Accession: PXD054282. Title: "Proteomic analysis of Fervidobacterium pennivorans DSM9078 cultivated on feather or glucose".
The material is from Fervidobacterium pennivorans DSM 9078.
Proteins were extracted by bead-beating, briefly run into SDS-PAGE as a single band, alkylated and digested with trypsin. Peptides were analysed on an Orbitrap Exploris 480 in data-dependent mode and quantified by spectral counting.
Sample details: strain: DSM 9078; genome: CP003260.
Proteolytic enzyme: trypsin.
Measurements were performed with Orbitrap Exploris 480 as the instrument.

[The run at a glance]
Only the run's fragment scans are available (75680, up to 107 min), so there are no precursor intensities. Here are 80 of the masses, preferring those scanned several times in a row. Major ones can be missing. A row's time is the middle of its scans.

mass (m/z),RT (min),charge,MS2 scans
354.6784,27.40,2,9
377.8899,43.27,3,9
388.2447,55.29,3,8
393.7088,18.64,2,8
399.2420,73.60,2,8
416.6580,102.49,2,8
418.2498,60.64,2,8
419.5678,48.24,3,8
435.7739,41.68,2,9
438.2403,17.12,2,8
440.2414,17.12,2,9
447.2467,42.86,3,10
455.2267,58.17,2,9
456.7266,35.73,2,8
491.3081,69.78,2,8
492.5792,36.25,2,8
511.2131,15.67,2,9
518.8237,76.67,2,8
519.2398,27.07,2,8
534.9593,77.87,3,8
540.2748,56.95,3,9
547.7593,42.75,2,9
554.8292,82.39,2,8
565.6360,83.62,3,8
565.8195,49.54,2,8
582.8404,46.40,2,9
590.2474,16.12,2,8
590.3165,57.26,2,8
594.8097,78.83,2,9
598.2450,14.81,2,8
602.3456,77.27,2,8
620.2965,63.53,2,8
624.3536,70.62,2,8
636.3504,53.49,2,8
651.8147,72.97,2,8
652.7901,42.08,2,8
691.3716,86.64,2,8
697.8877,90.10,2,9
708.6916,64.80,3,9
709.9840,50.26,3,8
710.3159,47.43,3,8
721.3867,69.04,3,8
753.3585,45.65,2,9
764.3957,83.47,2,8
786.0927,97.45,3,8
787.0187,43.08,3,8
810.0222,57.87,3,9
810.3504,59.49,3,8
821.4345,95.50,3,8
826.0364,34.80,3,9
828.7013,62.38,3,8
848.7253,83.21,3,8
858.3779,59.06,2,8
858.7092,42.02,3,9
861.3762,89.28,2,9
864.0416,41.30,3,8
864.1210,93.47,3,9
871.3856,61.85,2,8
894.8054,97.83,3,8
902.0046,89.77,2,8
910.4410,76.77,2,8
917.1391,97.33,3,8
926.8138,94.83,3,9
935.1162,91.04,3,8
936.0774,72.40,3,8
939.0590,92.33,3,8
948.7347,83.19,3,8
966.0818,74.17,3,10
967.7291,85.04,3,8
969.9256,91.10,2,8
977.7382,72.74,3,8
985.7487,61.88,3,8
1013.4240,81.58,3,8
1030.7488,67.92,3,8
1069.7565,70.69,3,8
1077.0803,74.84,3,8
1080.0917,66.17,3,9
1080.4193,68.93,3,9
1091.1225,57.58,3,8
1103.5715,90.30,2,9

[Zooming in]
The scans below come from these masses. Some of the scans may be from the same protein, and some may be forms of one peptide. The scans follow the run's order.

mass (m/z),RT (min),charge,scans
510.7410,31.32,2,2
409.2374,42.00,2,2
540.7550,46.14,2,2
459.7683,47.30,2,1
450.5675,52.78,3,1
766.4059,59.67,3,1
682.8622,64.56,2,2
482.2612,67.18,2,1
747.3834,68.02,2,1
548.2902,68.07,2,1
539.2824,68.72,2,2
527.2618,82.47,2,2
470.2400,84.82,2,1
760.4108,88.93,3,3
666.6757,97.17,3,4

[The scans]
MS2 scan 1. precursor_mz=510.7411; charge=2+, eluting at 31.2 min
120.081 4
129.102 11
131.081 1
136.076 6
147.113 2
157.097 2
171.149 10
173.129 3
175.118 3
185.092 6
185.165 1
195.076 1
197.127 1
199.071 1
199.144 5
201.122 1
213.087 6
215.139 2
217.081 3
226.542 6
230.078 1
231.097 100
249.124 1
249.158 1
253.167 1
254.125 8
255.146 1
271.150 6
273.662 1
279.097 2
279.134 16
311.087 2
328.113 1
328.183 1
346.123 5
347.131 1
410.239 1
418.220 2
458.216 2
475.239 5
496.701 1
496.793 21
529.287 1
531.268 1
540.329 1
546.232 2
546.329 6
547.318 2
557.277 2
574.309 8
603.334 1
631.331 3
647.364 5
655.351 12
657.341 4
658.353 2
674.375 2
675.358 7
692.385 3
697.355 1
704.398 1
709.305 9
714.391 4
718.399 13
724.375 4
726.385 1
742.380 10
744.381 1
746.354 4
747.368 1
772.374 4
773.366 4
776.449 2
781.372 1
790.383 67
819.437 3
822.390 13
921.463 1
Rank 1: NRFGVTDPD
Conf.: firm, 99%
Source protein: methylmalonyl-CoA mutase (Ferpe_2025, H9UEX9)
Fragment ions: 231.097 y2+ | 790.383 b7+ | 129.102 internal GV-CO | 574.309 b5+ | 254.125 b2-NH3+ | 675.358 b6+ | 271.150 b2+ | 213.087 y2-H2O+ | 346.123 y3+ | 647.364 a6+ | 475.239 b4+ | 773.366 b7-NH3+ | 657.341 b6-H2O+ | 120.081 F immonium | 772.374 b7-H2O+ | 217.081 internal TD | 173.129 internal VT-CO | 458.216 b4-NH3+ | 546.232 y5+ | 557.277 b5-NH3+ | 157.097 internal GV | 418.220 b3+ | 199.071 internal TD-H2O | 328.113 y3-H2O+ | 201.122 internal VT

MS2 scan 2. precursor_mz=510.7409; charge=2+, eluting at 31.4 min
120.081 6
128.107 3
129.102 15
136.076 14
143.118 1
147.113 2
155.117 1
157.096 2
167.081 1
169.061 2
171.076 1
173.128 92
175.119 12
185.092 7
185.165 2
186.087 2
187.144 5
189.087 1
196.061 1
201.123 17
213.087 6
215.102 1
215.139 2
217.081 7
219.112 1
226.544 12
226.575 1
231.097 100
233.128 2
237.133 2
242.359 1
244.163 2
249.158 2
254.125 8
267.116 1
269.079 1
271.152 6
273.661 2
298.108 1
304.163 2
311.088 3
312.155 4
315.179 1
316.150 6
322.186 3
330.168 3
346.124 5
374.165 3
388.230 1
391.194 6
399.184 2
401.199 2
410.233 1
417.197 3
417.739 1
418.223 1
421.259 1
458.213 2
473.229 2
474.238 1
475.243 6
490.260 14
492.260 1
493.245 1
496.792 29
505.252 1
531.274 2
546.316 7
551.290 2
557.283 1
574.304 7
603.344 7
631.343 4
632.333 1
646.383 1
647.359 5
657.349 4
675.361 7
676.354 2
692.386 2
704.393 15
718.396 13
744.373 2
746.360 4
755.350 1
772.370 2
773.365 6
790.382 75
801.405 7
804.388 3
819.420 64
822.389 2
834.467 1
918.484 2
Same precursor as scan 1 and at about the same time. Shared peaks include that scan's b2+, b3+, b4+, b5+, b6+, b7+, y2+ and y3+.
Rank 1: NRFGVTDPD
Conf.: firm, 99%
Source protein: methylmalonyl-CoA mutase (Ferpe_2025, H9UEX9)
Fragment ions: 231.097 y2+ | 790.382 b7+ | 254.125 b2-NH3+ | 574.304 b5+ | 546.316 a5+ | 675.361 b6+ | 213.087 y2-H2O+ | 316.150 internal VTD | 475.243 b4+ | 120.081 F immonium | 773.365 b7-NH3+ | 271.152 b2+ | 346.124 y3+ | 647.359 a6+ | 657.349 b6-H2O+ | 458.213 b4-NH3+ | 772.370 b7-H2O+ | 401.199 b3-NH3+ | 304.163 internal FGV | 557.283 b5-NH3+ | 418.223 b3+

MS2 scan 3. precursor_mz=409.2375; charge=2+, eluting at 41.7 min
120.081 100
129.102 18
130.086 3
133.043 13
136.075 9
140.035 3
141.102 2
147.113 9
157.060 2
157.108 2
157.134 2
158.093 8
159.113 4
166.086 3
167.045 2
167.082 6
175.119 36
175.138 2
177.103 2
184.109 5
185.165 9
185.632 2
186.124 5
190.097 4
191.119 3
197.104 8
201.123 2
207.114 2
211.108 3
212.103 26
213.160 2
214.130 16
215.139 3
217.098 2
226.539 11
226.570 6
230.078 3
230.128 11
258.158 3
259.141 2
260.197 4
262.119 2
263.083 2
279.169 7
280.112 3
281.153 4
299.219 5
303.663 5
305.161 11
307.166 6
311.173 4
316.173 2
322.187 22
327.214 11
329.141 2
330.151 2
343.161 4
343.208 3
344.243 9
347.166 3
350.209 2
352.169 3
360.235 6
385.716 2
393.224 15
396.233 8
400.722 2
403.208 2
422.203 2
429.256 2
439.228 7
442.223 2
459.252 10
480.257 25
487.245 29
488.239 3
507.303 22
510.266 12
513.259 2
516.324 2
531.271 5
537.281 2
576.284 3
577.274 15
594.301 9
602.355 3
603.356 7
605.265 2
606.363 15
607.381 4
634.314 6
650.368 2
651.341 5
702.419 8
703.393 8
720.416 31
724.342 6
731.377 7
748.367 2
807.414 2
Rank 1: PNVFGKR
Conf.: good, 90%
Source protein: methylmalonyl-CoA mutase (Ferpe_2025, H9UEX9)
Fragment ions: 120.081 F immonium | 175.119 y1+ | 720.416 y6+ | 212.103 b2+ | 507.303 y4+ | 703.393 y6-NH3+ | 158.093 y1-NH3+ | 360.235 y3+ | 184.109 a2+ | 311.173 b3+ | 343.208 y3-NH3+ | 400.722 parent-NH3++ | 157.108 y1-H2O+

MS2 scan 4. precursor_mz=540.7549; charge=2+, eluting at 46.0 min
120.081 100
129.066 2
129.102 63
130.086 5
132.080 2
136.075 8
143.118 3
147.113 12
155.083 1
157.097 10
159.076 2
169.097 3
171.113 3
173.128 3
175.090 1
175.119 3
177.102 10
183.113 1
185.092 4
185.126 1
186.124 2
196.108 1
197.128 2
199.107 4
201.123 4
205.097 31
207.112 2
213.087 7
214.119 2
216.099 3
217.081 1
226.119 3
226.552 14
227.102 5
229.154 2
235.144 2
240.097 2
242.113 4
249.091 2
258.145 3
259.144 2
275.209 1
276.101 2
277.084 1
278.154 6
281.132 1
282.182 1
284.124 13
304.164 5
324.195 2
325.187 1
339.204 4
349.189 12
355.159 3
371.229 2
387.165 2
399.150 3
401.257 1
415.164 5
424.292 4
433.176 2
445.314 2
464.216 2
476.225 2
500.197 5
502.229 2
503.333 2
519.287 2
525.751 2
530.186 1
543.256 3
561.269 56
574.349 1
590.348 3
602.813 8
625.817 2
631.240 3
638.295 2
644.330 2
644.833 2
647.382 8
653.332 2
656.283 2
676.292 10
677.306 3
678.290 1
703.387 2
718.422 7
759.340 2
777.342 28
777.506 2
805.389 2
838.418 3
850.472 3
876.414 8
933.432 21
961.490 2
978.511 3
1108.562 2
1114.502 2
Rank 1: FGVTDPDAMK
Conf.: firm, 99%
Source protein: methylmalonyl-CoA mutase (Ferpe_2025, H9UEX9)
Fragment ions: 120.081 F immonium | 129.102 y1-H2O+ | 561.269 y5+ | 205.097 b2+ | 777.342 y7+ | 933.432 y9+ | 284.124 internal PDA | 147.113 y1+ | 349.189 y3+ | 676.292 y6+ | 177.102 a2+ | 157.097 internal GV | 876.414 y8+ | 213.087 internal DP | 278.154 y2+ | 415.164 internal PDAM | 130.086 y1-NH3+ | 304.164 b3+ | 185.092 internal DP-CO | 201.123 internal VT | 399.150 internal DPDA | 258.145 internal GVT | 173.128 internal VT-CO | 543.256 y5-H2O+ | 464.216 y4+ | 759.340 y7-H2O+ | 502.229 b5-H2O+ | 183.113 internal VT-H2O | 217.081 internal TD

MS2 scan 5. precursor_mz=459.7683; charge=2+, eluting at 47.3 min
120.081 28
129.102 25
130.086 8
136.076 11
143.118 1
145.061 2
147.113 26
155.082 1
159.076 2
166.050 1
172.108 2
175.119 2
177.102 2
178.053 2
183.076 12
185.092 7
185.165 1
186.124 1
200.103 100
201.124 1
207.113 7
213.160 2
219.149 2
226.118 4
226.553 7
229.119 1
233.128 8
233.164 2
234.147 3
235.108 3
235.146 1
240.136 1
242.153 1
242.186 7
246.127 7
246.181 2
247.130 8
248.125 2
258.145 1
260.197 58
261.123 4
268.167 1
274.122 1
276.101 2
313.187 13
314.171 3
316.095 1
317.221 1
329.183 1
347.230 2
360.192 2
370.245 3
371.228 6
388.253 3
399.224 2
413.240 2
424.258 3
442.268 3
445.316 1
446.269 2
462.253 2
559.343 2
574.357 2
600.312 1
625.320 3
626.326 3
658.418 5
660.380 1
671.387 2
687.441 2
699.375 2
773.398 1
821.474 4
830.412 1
Rank 1: PYVLEAVK
Conf.: firm, 99%
Source protein: methylmalonyl-CoA mutase (Ferpe_2025, H9UEX9)
Fragment ions: 147.113 y1+ | 129.102 y1-H2O+ | 136.076 Y immonium | 233.128 a2+ | 130.086 y1-NH3+ | 658.418 y6+ | 821.474 y7+ | 261.123 b2+ | 559.343 y5+ | 246.181 y2+ | 360.192 b3+ | 446.269 y4+ | 317.221 y3+

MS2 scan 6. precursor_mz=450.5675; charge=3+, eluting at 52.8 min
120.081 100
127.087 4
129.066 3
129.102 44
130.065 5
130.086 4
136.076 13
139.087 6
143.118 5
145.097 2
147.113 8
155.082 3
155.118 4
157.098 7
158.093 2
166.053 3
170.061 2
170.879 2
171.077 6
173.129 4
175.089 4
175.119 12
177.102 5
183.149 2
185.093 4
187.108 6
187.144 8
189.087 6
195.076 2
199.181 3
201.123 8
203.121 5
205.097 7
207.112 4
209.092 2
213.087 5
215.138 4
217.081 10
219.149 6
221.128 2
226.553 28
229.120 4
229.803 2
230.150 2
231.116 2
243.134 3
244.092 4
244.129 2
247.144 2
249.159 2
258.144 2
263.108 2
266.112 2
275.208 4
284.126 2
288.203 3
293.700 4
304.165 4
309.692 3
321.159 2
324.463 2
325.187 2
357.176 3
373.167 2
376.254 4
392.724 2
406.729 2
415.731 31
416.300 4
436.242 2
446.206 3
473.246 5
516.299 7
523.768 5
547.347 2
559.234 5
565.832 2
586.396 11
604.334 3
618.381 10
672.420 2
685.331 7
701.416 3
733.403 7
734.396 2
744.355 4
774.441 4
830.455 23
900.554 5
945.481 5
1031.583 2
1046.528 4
Against scan 4, the neutral mass is about 269.19 Da heavier. The peaks in common include scan 4's b2+ and b3+. Shifted by that mass: scan 4's y1+ to 416.300 (y3+ here), y3+ to 618.381 (y5+ here), y4+ to 733.403 (y6+ here), y5+ to 830.455 (y7+ here), y6+ to 945.481 (y8+ here).
Rank 1: FGVTDPDAMKLR
Conf.: firm, 99%
Source protein: methylmalonyl-CoA mutase (Ferpe_2025, H9UEX9)
Fragment ions: 120.081 F immonium | 415.731 y7++ | 830.455 y7+ | 175.119 y1+ | 618.381 y5+ | 205.097 b2+ | 733.403 y6+ | 177.102 a2+ | 945.481 y8+ | 523.768 y9++ | 473.246 y8++ | 304.165 b3+ | 416.300 y3+ | 1046.528 y9+ | 309.692 y5++ | 446.206 internal DAMK | 288.203 y2+ | 284.126 internal PDA | 406.729 y7-H2O++ | 158.093 y1-NH3+ | 258.144 internal GVT

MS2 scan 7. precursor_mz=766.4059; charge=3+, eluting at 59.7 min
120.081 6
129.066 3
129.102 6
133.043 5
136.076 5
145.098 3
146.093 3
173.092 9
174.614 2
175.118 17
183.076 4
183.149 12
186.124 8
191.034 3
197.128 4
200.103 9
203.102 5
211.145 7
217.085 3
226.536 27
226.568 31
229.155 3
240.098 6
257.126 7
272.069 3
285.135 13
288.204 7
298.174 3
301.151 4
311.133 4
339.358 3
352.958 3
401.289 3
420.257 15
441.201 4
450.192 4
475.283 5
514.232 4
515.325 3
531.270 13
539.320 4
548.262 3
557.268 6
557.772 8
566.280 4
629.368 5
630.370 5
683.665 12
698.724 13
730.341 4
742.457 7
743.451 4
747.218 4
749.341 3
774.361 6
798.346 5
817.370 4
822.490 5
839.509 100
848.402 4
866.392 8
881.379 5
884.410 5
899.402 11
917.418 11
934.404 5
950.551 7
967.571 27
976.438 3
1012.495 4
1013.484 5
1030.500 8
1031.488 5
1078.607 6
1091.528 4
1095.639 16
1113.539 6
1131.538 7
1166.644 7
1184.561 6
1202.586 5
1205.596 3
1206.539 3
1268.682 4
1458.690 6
Rank 1: FHTQTGGSTLTAQQPLNNIIR
Conf.: firm, 99%
Source protein: methylmalonyl-CoA mutase (Ferpe_2025, H9UEX9)
Fragment ions: 839.509 y7+ | 967.571 y8+ | 175.118 y1+ | 1095.639 y9+ | 420.257 y7++ | 285.135 b2+ | 183.149 internal PL-CO | 899.402 b9-H2O+ | 917.418 b9+ | 173.092 internal TA | 200.103 internal AQ | 1030.500 b10+ | 557.772 b11-NH3++ | 742.457 y6+ | 950.551 y8-NH3+ | 288.204 y2+ | 1166.644 y10+ | 1131.538 b11+ | 257.126 internal QQ | 211.145 internal PL | 1113.539 b11-H2O+ | 120.081 F immonium | 1078.607 y9-NH3+ | 557.268 b11-H2O++ | 1184.561 b12-H2O+ | 1458.690 b14+ | 798.346 b8-H2O+ | 1202.586 b12+ | 822.490 y7-NH3+ | 629.368 y5+ | 1013.484 b10-NH3+ | 514.232 b4+ | 566.280 b11++ | 1012.495 b10-H2O+ | 301.151 internal TAQ | 401.289 y3+ | 515.325 y4+ | 145.098 internal TA-CO

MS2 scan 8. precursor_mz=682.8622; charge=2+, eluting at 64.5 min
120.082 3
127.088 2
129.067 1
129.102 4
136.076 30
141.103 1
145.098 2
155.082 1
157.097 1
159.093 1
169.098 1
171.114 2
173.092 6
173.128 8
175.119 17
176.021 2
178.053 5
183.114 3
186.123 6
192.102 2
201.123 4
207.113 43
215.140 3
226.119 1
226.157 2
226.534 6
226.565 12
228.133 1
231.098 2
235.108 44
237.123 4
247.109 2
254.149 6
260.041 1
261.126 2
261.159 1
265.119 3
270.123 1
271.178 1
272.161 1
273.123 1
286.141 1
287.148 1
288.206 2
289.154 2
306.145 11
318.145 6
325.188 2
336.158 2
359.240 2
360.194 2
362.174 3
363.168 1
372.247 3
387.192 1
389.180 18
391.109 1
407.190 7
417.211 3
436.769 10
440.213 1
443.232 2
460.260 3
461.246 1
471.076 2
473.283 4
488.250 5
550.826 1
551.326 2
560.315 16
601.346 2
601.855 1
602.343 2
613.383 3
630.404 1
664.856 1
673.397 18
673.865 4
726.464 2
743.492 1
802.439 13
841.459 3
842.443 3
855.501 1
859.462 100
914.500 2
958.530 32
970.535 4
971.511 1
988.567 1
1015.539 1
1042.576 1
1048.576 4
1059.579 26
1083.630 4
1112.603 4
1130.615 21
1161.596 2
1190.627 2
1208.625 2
Rank 1: AYATVGEISNALR
Conf.: firm, 99%
Source protein: methylmalonyl-CoA mutase (Ferpe_2025, H9UEX9)
Fragment ions: 859.462 y8+ | 235.108 b2+ | 207.113 a2+ | 958.530 y9+ | 136.076 Y immonium | 1059.579 y10+ | 1130.615 y11+ | 389.180 b4-H2O+ | 673.397 y6+ | 175.119 y1+ | 560.315 y5+ | 802.439 y7+ | 306.145 b3+ | 173.128 internal TV-CO | 407.190 b4+ | 173.092 internal AT | 254.149 internal ATV-H2O | 318.145 internal YAT-H2O | 488.250 b5-H2O+ | 129.102 internal VG-CO | 201.123 internal TV | 1112.603 y11-H2O+ | 473.283 y4+ | 842.443 y8-NH3+ | 183.114 internal TV-H2O | 841.459 y8-H2O+ | 359.240 y3+ | 288.206 y2+ | 336.158 internal YAT | 145.098 internal AT-CO | 155.082 internal AT-H2O | 271.178 y2-NH3+ | 272.161 internal ATV | 286.141 internal VGE | 157.097 internal VG

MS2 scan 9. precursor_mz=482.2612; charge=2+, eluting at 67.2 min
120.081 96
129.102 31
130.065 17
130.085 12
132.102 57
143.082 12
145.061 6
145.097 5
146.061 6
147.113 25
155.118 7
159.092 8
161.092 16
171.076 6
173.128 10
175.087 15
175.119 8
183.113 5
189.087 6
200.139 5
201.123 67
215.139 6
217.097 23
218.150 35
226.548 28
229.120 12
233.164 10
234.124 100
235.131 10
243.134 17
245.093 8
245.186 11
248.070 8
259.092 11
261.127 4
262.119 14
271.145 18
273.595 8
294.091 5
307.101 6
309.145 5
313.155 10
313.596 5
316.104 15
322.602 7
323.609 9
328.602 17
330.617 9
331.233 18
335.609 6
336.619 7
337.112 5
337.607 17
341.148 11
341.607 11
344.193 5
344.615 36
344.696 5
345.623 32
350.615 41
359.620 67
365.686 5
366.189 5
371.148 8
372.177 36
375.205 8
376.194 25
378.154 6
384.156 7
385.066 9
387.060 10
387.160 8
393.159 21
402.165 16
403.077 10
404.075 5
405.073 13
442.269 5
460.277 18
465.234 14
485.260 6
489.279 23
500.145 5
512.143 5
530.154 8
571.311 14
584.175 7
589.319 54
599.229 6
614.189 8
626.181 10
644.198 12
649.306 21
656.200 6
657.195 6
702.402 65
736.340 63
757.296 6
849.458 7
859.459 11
Rank 1: NFLEEIAK
Conf.: firm, 99%
Source protein: methylmalonyl-CoA mutase (Ferpe_2025, H9UEX9)
Fragment ions: 234.124 a2+ | 120.081 F immonium | 201.123 y2-NH3+ | 702.402 y6+ | 589.319 y5+ | 372.177 internal LEE | 218.150 y2+ | 129.102 y1-H2O+ | 147.113 y1+ | 331.233 y3+ | 460.277 y4+ | 571.311 y5-H2O+ | 262.119 b2+ | 130.085 y1-NH3+ | 245.093 b2-NH3+ | 375.205 b3+ | 485.260 internal LEEI | 442.269 y4-H2O+ | 200.139 y2-H2O+

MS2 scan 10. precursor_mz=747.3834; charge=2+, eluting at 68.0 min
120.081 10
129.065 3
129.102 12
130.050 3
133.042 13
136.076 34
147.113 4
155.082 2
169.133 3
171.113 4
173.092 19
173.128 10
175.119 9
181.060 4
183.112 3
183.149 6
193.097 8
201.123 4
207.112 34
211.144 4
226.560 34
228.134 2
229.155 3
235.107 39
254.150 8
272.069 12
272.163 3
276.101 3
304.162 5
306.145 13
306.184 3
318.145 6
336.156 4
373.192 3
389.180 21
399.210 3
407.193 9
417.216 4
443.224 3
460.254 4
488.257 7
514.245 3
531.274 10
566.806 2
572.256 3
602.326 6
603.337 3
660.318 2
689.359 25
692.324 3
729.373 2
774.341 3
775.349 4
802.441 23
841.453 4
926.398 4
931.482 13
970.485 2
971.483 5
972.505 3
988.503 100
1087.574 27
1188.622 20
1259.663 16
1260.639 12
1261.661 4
Compared with scan 8, the neutral mass is about 129.04 Da heavier. The peaks in common include that scan's b2+, b3+ and b4+. Moved by the same mass: that scan's y1+ to 304.162 (y2+ here), y4+ to 602.326 (y5+ here), y5+ to 689.359 (y6+ here), y6+ to 802.441 (y7+ here), y7+ to 931.482 (y8+ here).
Rank 1: AYATVGEISNALRE
Conf.: firm, 99%
Source protein: methylmalonyl-CoA mutase (Ferpe_2025, H9UEX9)
Fragment ions: 988.503 y9+ | 235.107 b2+ | 207.112 a2+ | 136.076 Y immonium | 1087.574 y10+ | 689.359 y6+ | 802.441 y7+ | 389.180 b4-H2O+ | 1188.622 y11+ | 173.092 internal AT | 1259.663 y12+ | 306.145 b3+ | 931.482 y8+ | 173.128 internal TV-CO | 407.193 b4+ | 254.150 internal ATV-H2O | 318.145 internal YAT-H2O | 602.326 y5+ | 304.162 y2+ | 971.483 y9-NH3+ | 336.156 internal YAT | 201.123 internal TV | 272.163 internal ATV | 183.112 internal TV-H2O | 130.050 y1-H2O+ | 692.324 b7+ | 155.082 internal AT-H2O

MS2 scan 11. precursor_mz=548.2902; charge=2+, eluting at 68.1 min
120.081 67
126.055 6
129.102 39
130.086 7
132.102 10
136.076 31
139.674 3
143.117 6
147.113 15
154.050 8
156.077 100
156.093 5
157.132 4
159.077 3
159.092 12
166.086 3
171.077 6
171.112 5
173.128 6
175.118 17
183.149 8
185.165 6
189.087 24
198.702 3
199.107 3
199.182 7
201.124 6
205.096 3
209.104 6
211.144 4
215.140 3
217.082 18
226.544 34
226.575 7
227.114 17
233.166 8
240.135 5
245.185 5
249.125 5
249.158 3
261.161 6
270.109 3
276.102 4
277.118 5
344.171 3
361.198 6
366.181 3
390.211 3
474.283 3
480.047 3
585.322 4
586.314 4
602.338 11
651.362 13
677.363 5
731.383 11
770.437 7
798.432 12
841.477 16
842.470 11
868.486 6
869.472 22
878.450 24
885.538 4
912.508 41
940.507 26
Rank 1: RLSFFFAAH
Conf.: good, 95%
Source protein: methylmalonyl-CoA mutase (Ferpe_2025, H9UEX9)
Fragment ions: 156.077 y1+ | 120.081 F immonium | 912.508 a8+ | 940.507 b8+ | 869.472 b7+ | 227.114 y2+ | 841.477 a7+ | 651.362 b5+ | 798.432 b6+ | 770.437 a6+ | 209.104 y2-H2O+ | 366.181 internal FFA

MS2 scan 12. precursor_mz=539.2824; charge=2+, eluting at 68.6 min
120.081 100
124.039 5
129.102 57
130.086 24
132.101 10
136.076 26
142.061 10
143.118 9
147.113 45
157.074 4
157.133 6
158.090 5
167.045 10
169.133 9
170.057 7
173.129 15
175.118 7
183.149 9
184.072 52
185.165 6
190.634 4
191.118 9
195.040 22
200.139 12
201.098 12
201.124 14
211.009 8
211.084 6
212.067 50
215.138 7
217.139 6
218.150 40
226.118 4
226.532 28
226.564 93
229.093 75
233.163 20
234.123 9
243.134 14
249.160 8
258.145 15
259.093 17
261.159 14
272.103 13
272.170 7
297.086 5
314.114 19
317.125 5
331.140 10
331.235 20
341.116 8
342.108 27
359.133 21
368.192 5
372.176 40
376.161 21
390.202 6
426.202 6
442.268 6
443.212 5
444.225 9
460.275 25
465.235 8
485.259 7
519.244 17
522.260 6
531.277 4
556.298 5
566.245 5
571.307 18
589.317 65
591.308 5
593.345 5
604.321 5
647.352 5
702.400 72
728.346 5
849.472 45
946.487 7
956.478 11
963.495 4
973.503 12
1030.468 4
Compared with scan 9, this peptide measures about 114.04 Da heavier. Shared peaks include scan 9's y1+, y2+, y3+, y4+, y5+ and y6+. Moved by the same mass: scan 9's b2+ to 376.161 (b3+ here).
Rank 1: NNFLEEIAK
Conf.: firm, 99%
Source protein: methylmalonyl-CoA mutase (Ferpe_2025, H9UEX9)
Fragment ions: 120.081 F immonium | 229.093 b2+ | 702.400 y6+ | 589.317 y5+ | 129.102 y1-H2O+ | 212.067 b2-NH3+ | 147.113 y1+ | 849.472 y7+ | 372.176 internal LEE | 218.150 y2+ | 460.275 y4+ | 130.086 y1-NH3+ | 359.133 b3-NH3+ | 376.161 b3+ | 331.235 y3+ | 233.163 internal FL-CO | 571.307 y5-H2O+ | 259.093 internal EE | 519.244 internal FLEE | 201.124 y2-NH3+ | 243.134 internal LE | 261.159 internal FL | 200.139 y2-H2O+ | 201.098 a2+ | 485.259 internal LEEI | 215.138 internal LE-CO | 946.487 y8-NH3+ | 211.084 b2-H2O+ | 390.202 internal FLE | 442.268 y4-H2O+ | 443.212 internal EEIA

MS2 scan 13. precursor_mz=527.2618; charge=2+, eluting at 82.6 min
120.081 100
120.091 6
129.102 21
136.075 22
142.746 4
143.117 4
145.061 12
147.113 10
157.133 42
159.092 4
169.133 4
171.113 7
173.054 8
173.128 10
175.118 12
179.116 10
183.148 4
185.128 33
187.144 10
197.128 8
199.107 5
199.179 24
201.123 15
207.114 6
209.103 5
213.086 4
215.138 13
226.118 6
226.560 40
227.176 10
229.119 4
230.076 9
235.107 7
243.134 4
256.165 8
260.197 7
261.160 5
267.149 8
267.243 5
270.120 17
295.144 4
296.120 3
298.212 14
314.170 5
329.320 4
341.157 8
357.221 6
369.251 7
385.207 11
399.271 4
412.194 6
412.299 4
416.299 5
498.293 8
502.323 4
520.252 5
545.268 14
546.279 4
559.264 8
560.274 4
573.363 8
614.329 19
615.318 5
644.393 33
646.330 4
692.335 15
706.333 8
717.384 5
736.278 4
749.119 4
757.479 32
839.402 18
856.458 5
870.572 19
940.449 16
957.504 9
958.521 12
Rank 1: LSFFFAAHN
Conf.: good, 95%
Source protein: methylmalonyl-CoA mutase (Ferpe_2025, H9UEX9)
Fragment ions: 120.081 F immonium | 270.120 y2+ | 201.123 b2+ | 173.128 a2+ | 341.157 y3+ | 559.264 y5+ | 706.333 y6+ | 412.194 y4+

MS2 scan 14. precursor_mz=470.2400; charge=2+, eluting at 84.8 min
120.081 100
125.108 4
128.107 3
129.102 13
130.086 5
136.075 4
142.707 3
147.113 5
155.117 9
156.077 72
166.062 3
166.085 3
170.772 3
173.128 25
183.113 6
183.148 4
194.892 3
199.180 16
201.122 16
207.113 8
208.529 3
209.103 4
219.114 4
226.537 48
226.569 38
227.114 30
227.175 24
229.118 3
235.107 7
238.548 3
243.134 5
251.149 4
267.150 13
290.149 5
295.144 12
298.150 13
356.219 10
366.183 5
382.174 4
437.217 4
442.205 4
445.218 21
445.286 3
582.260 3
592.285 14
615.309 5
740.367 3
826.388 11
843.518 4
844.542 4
Compared with scan 13, this peptide measures about 114.04 Da lighter. Shared peaks include scan 13's b2+. Moved by the same mass: that scan's y2+ to 156.077 (y1+ here), y3+ to 227.114 (y2+ here), y4+ to 298.150 (y3+ here), y5+ to 445.218 (y4+ here), y6+ to 592.285 (y5+ here).
Rank 1: LSFFFAAH
Conf.: firm, 99%
Source protein: methylmalonyl-CoA mutase (Ferpe_2025, H9UEX9)
Fragment ions: 120.081 F immonium | 156.077 y1+ | 227.114 y2+ | 173.128 a2+ | 445.218 y4+ | 201.122 b2+ | 592.285 y5+ | 298.150 y3+ | 267.150 internal FF-CO | 295.144 internal FF | 826.388 y7+ | 207.113 internal SF-CO | 235.107 internal SF | 183.113 b2-H2O+ | 366.183 internal FFA | 290.149 internal FAA | 382.174 internal SFF | 209.103 y2-H2O+ | 219.114 internal FA | 437.217 internal FFAA

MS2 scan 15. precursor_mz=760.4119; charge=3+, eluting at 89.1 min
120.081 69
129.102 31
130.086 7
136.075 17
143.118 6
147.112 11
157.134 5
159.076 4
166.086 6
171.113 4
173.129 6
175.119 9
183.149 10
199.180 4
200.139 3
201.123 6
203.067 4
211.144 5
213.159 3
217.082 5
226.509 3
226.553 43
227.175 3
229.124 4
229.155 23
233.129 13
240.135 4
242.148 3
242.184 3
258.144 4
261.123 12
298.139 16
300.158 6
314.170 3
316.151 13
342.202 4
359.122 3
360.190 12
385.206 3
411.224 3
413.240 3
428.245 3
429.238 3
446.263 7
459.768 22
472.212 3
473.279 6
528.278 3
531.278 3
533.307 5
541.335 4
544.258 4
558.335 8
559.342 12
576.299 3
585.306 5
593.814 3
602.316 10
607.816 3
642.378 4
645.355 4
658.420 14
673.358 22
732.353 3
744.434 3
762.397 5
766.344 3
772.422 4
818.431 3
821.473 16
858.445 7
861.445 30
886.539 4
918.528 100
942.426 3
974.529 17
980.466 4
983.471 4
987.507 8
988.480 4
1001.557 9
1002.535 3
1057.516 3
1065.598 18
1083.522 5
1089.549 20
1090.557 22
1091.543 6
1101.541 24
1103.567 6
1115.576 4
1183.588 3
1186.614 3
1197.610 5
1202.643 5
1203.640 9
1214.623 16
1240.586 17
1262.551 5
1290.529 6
Compared with scan 5, the neutral mass is about 1360.69 Da heavier. Shared peaks include that scan's y1+, y4+, y5+, y6+ and y7+.
Rank 1: IKEVATTDENLFPYVLEAVK
Conf.: firm, 99%
Source protein: methylmalonyl-CoA mutase (Ferpe_2025, H9UEX9)
Fragment ions: 918.528 y8+ | 120.081 F immonium | 129.102 y1-H2O+ | 861.445 y15-NH3++ | 1101.541 b10+ | 229.155 y2-NH3+ | 459.768 y8++ | 673.358 internal PYVLEA | 1065.598 y9+ | 136.075 Y immonium | 821.473 y7+ | 1214.623 b11+ | 658.420 y6+ | 233.129 internal PY-CO | 261.123 internal PY | 559.342 y5+ | 360.190 internal PYV | 147.112 y1+ | 602.316 internal PYVLE | 987.507 b9+ | 858.445 b8+ | 446.263 y4+ | 130.086 y1-NH3+ | 300.158 internal EVA | 143.118 internal VA-CO | 473.279 internal PYVL | 533.307 y9++ | 217.082 internal TD | 1197.610 b11-NH3+ | 1083.522 b10-H2O+ | 240.135 internal KE-H2O | 258.144 internal KE | 642.378 b6+ | 541.335 b5+ | 342.202 internal VLE | 171.113 internal VA | 413.240 internal VLEA | 314.170 internal LEA | 607.816 b11++ | 428.245 y4-H2O+ | 242.184 b2+ | 429.238 y4-NH3+ | 359.122 internal DEN | 213.159 internal VL

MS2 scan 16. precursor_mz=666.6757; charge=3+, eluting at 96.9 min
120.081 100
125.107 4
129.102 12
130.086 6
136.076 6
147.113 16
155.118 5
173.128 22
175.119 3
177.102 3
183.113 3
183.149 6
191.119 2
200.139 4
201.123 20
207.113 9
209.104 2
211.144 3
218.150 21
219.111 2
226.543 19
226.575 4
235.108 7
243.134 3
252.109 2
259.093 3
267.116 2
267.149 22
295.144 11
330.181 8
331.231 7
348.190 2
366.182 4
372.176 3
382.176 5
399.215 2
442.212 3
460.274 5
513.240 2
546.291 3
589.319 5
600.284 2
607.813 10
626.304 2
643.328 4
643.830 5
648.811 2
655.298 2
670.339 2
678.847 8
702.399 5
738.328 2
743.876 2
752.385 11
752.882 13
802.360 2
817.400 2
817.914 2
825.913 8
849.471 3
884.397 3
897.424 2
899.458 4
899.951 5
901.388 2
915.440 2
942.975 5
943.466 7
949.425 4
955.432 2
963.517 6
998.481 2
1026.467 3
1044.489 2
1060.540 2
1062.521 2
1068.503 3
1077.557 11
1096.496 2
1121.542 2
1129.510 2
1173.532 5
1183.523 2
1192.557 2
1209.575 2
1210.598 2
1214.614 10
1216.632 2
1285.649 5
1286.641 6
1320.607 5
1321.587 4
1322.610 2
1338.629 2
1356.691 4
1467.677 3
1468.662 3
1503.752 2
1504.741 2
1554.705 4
Compared with scan 12, the neutral mass is about 920.46 Da heavier. Recurring here: that scan's y1+, y2+, y3+, y4+, y5+, y6+ and y7+.
Rank 1: LSFFFAAHNNFLEEIAK
Conf.: firm, 99%
Source protein: methylmalonyl-CoA mutase (Ferpe_2025, H9UEX9)
Fragment ions: 120.081 F immonium | 173.128 a2+ | 267.149 internal FF-CO | 218.150 y2+ | 201.123 b2+ | 147.113 y1+ | 752.882 y13++ isotope | 129.102 y1-H2O+ | 295.144 internal FF | 1077.557 y9+ | 752.385 y13++ | 607.813 y10++ | 1214.614 y10+ | 207.113 internal SF-CO | 330.181 b3-H2O+ | 825.913 y14++ | 678.847 y12++ | 331.231 y3+ | 235.108 internal SF | 130.086 y1-NH3+ | 963.517 y8+ | 460.274 y4+ | 589.319 y5+ | 1285.649 y11+ | 942.975 y16++ | 382.176 internal SFF | 643.830 y11++ isotope | 702.399 y6+ | 643.328 y11++ | 366.182 internal FFA | 899.458 y15++ | 1356.691 y12+ | 200.139 y2-H2O+ | 183.113 b2-H2O+ | 259.093 internal EE | 372.176 internal LEE | 442.212 internal FFF | 243.134 internal LE | 849.471 y7+ | 209.104 internal AH | 252.109 internal HN | 219.111 internal FA | 670.339 y12-NH3++ | 348.190 b3+ | 648.811 b11++ | 191.119 internal FA-CO | 1060.540 y9-NH3+ | 817.400 y14-NH3++ | 1503.752 y13+ | 743.876 y13-NH3++

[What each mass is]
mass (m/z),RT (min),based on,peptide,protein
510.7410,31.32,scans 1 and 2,NRFGVTDPD,methylmalonyl-CoA mutase (H9UEX9)
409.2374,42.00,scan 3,PNVFGKR,methylmalonyl-CoA mutase (H9UEX9)
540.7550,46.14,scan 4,FGVTDPDAMK,methylmalonyl-CoA mutase (H9UEX9)
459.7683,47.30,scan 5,PYVLEAVK,methylmalonyl-CoA mutase (H9UEX9)
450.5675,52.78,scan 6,FGVTDPDAMKLR,methylmalonyl-CoA mutase (H9UEX9)
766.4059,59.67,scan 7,FHTQTGGSTLTAQQPLNNIIR,methylmalonyl-CoA mutase (H9UEX9)
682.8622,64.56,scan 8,AYATVGEISNALR,methylmalonyl-CoA mutase (H9UEX9)
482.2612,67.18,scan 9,NFLEEIAK,methylmalonyl-CoA mutase (H9UEX9)
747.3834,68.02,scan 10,AYATVGEISNALRE,methylmalonyl-CoA mutase (H9UEX9)
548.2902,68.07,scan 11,RLSFFFAAH,methylmalonyl-CoA mutase (H9UEX9)
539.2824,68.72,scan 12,NNFLEEIAK,methylmalonyl-CoA mutase (H9UEX9)
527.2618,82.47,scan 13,LSFFFAAHN,methylmalonyl-CoA mutase (H9UEX9)
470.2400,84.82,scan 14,LSFFFAAH,methylmalonyl-CoA mutase (H9UEX9)
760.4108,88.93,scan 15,IKEVATTDENLFPYVLEAVK,methylmalonyl-CoA mutase (H9UEX9)
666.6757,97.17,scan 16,LSFFFAAHNNFLEEIAK,methylmalonyl-CoA mutase (H9UEX9)

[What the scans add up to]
- Scans 1, 2, 3, 4, 5, 6, 7, 8, 9, 10, 11, 12, 13, 14, 15 and 16: 15 peptides of methylmalonyl-CoA mutase (Ferpe_2025, H9UEX9). These scans cover residues 271-294, 308-342 and 510-543 of its 554 residues.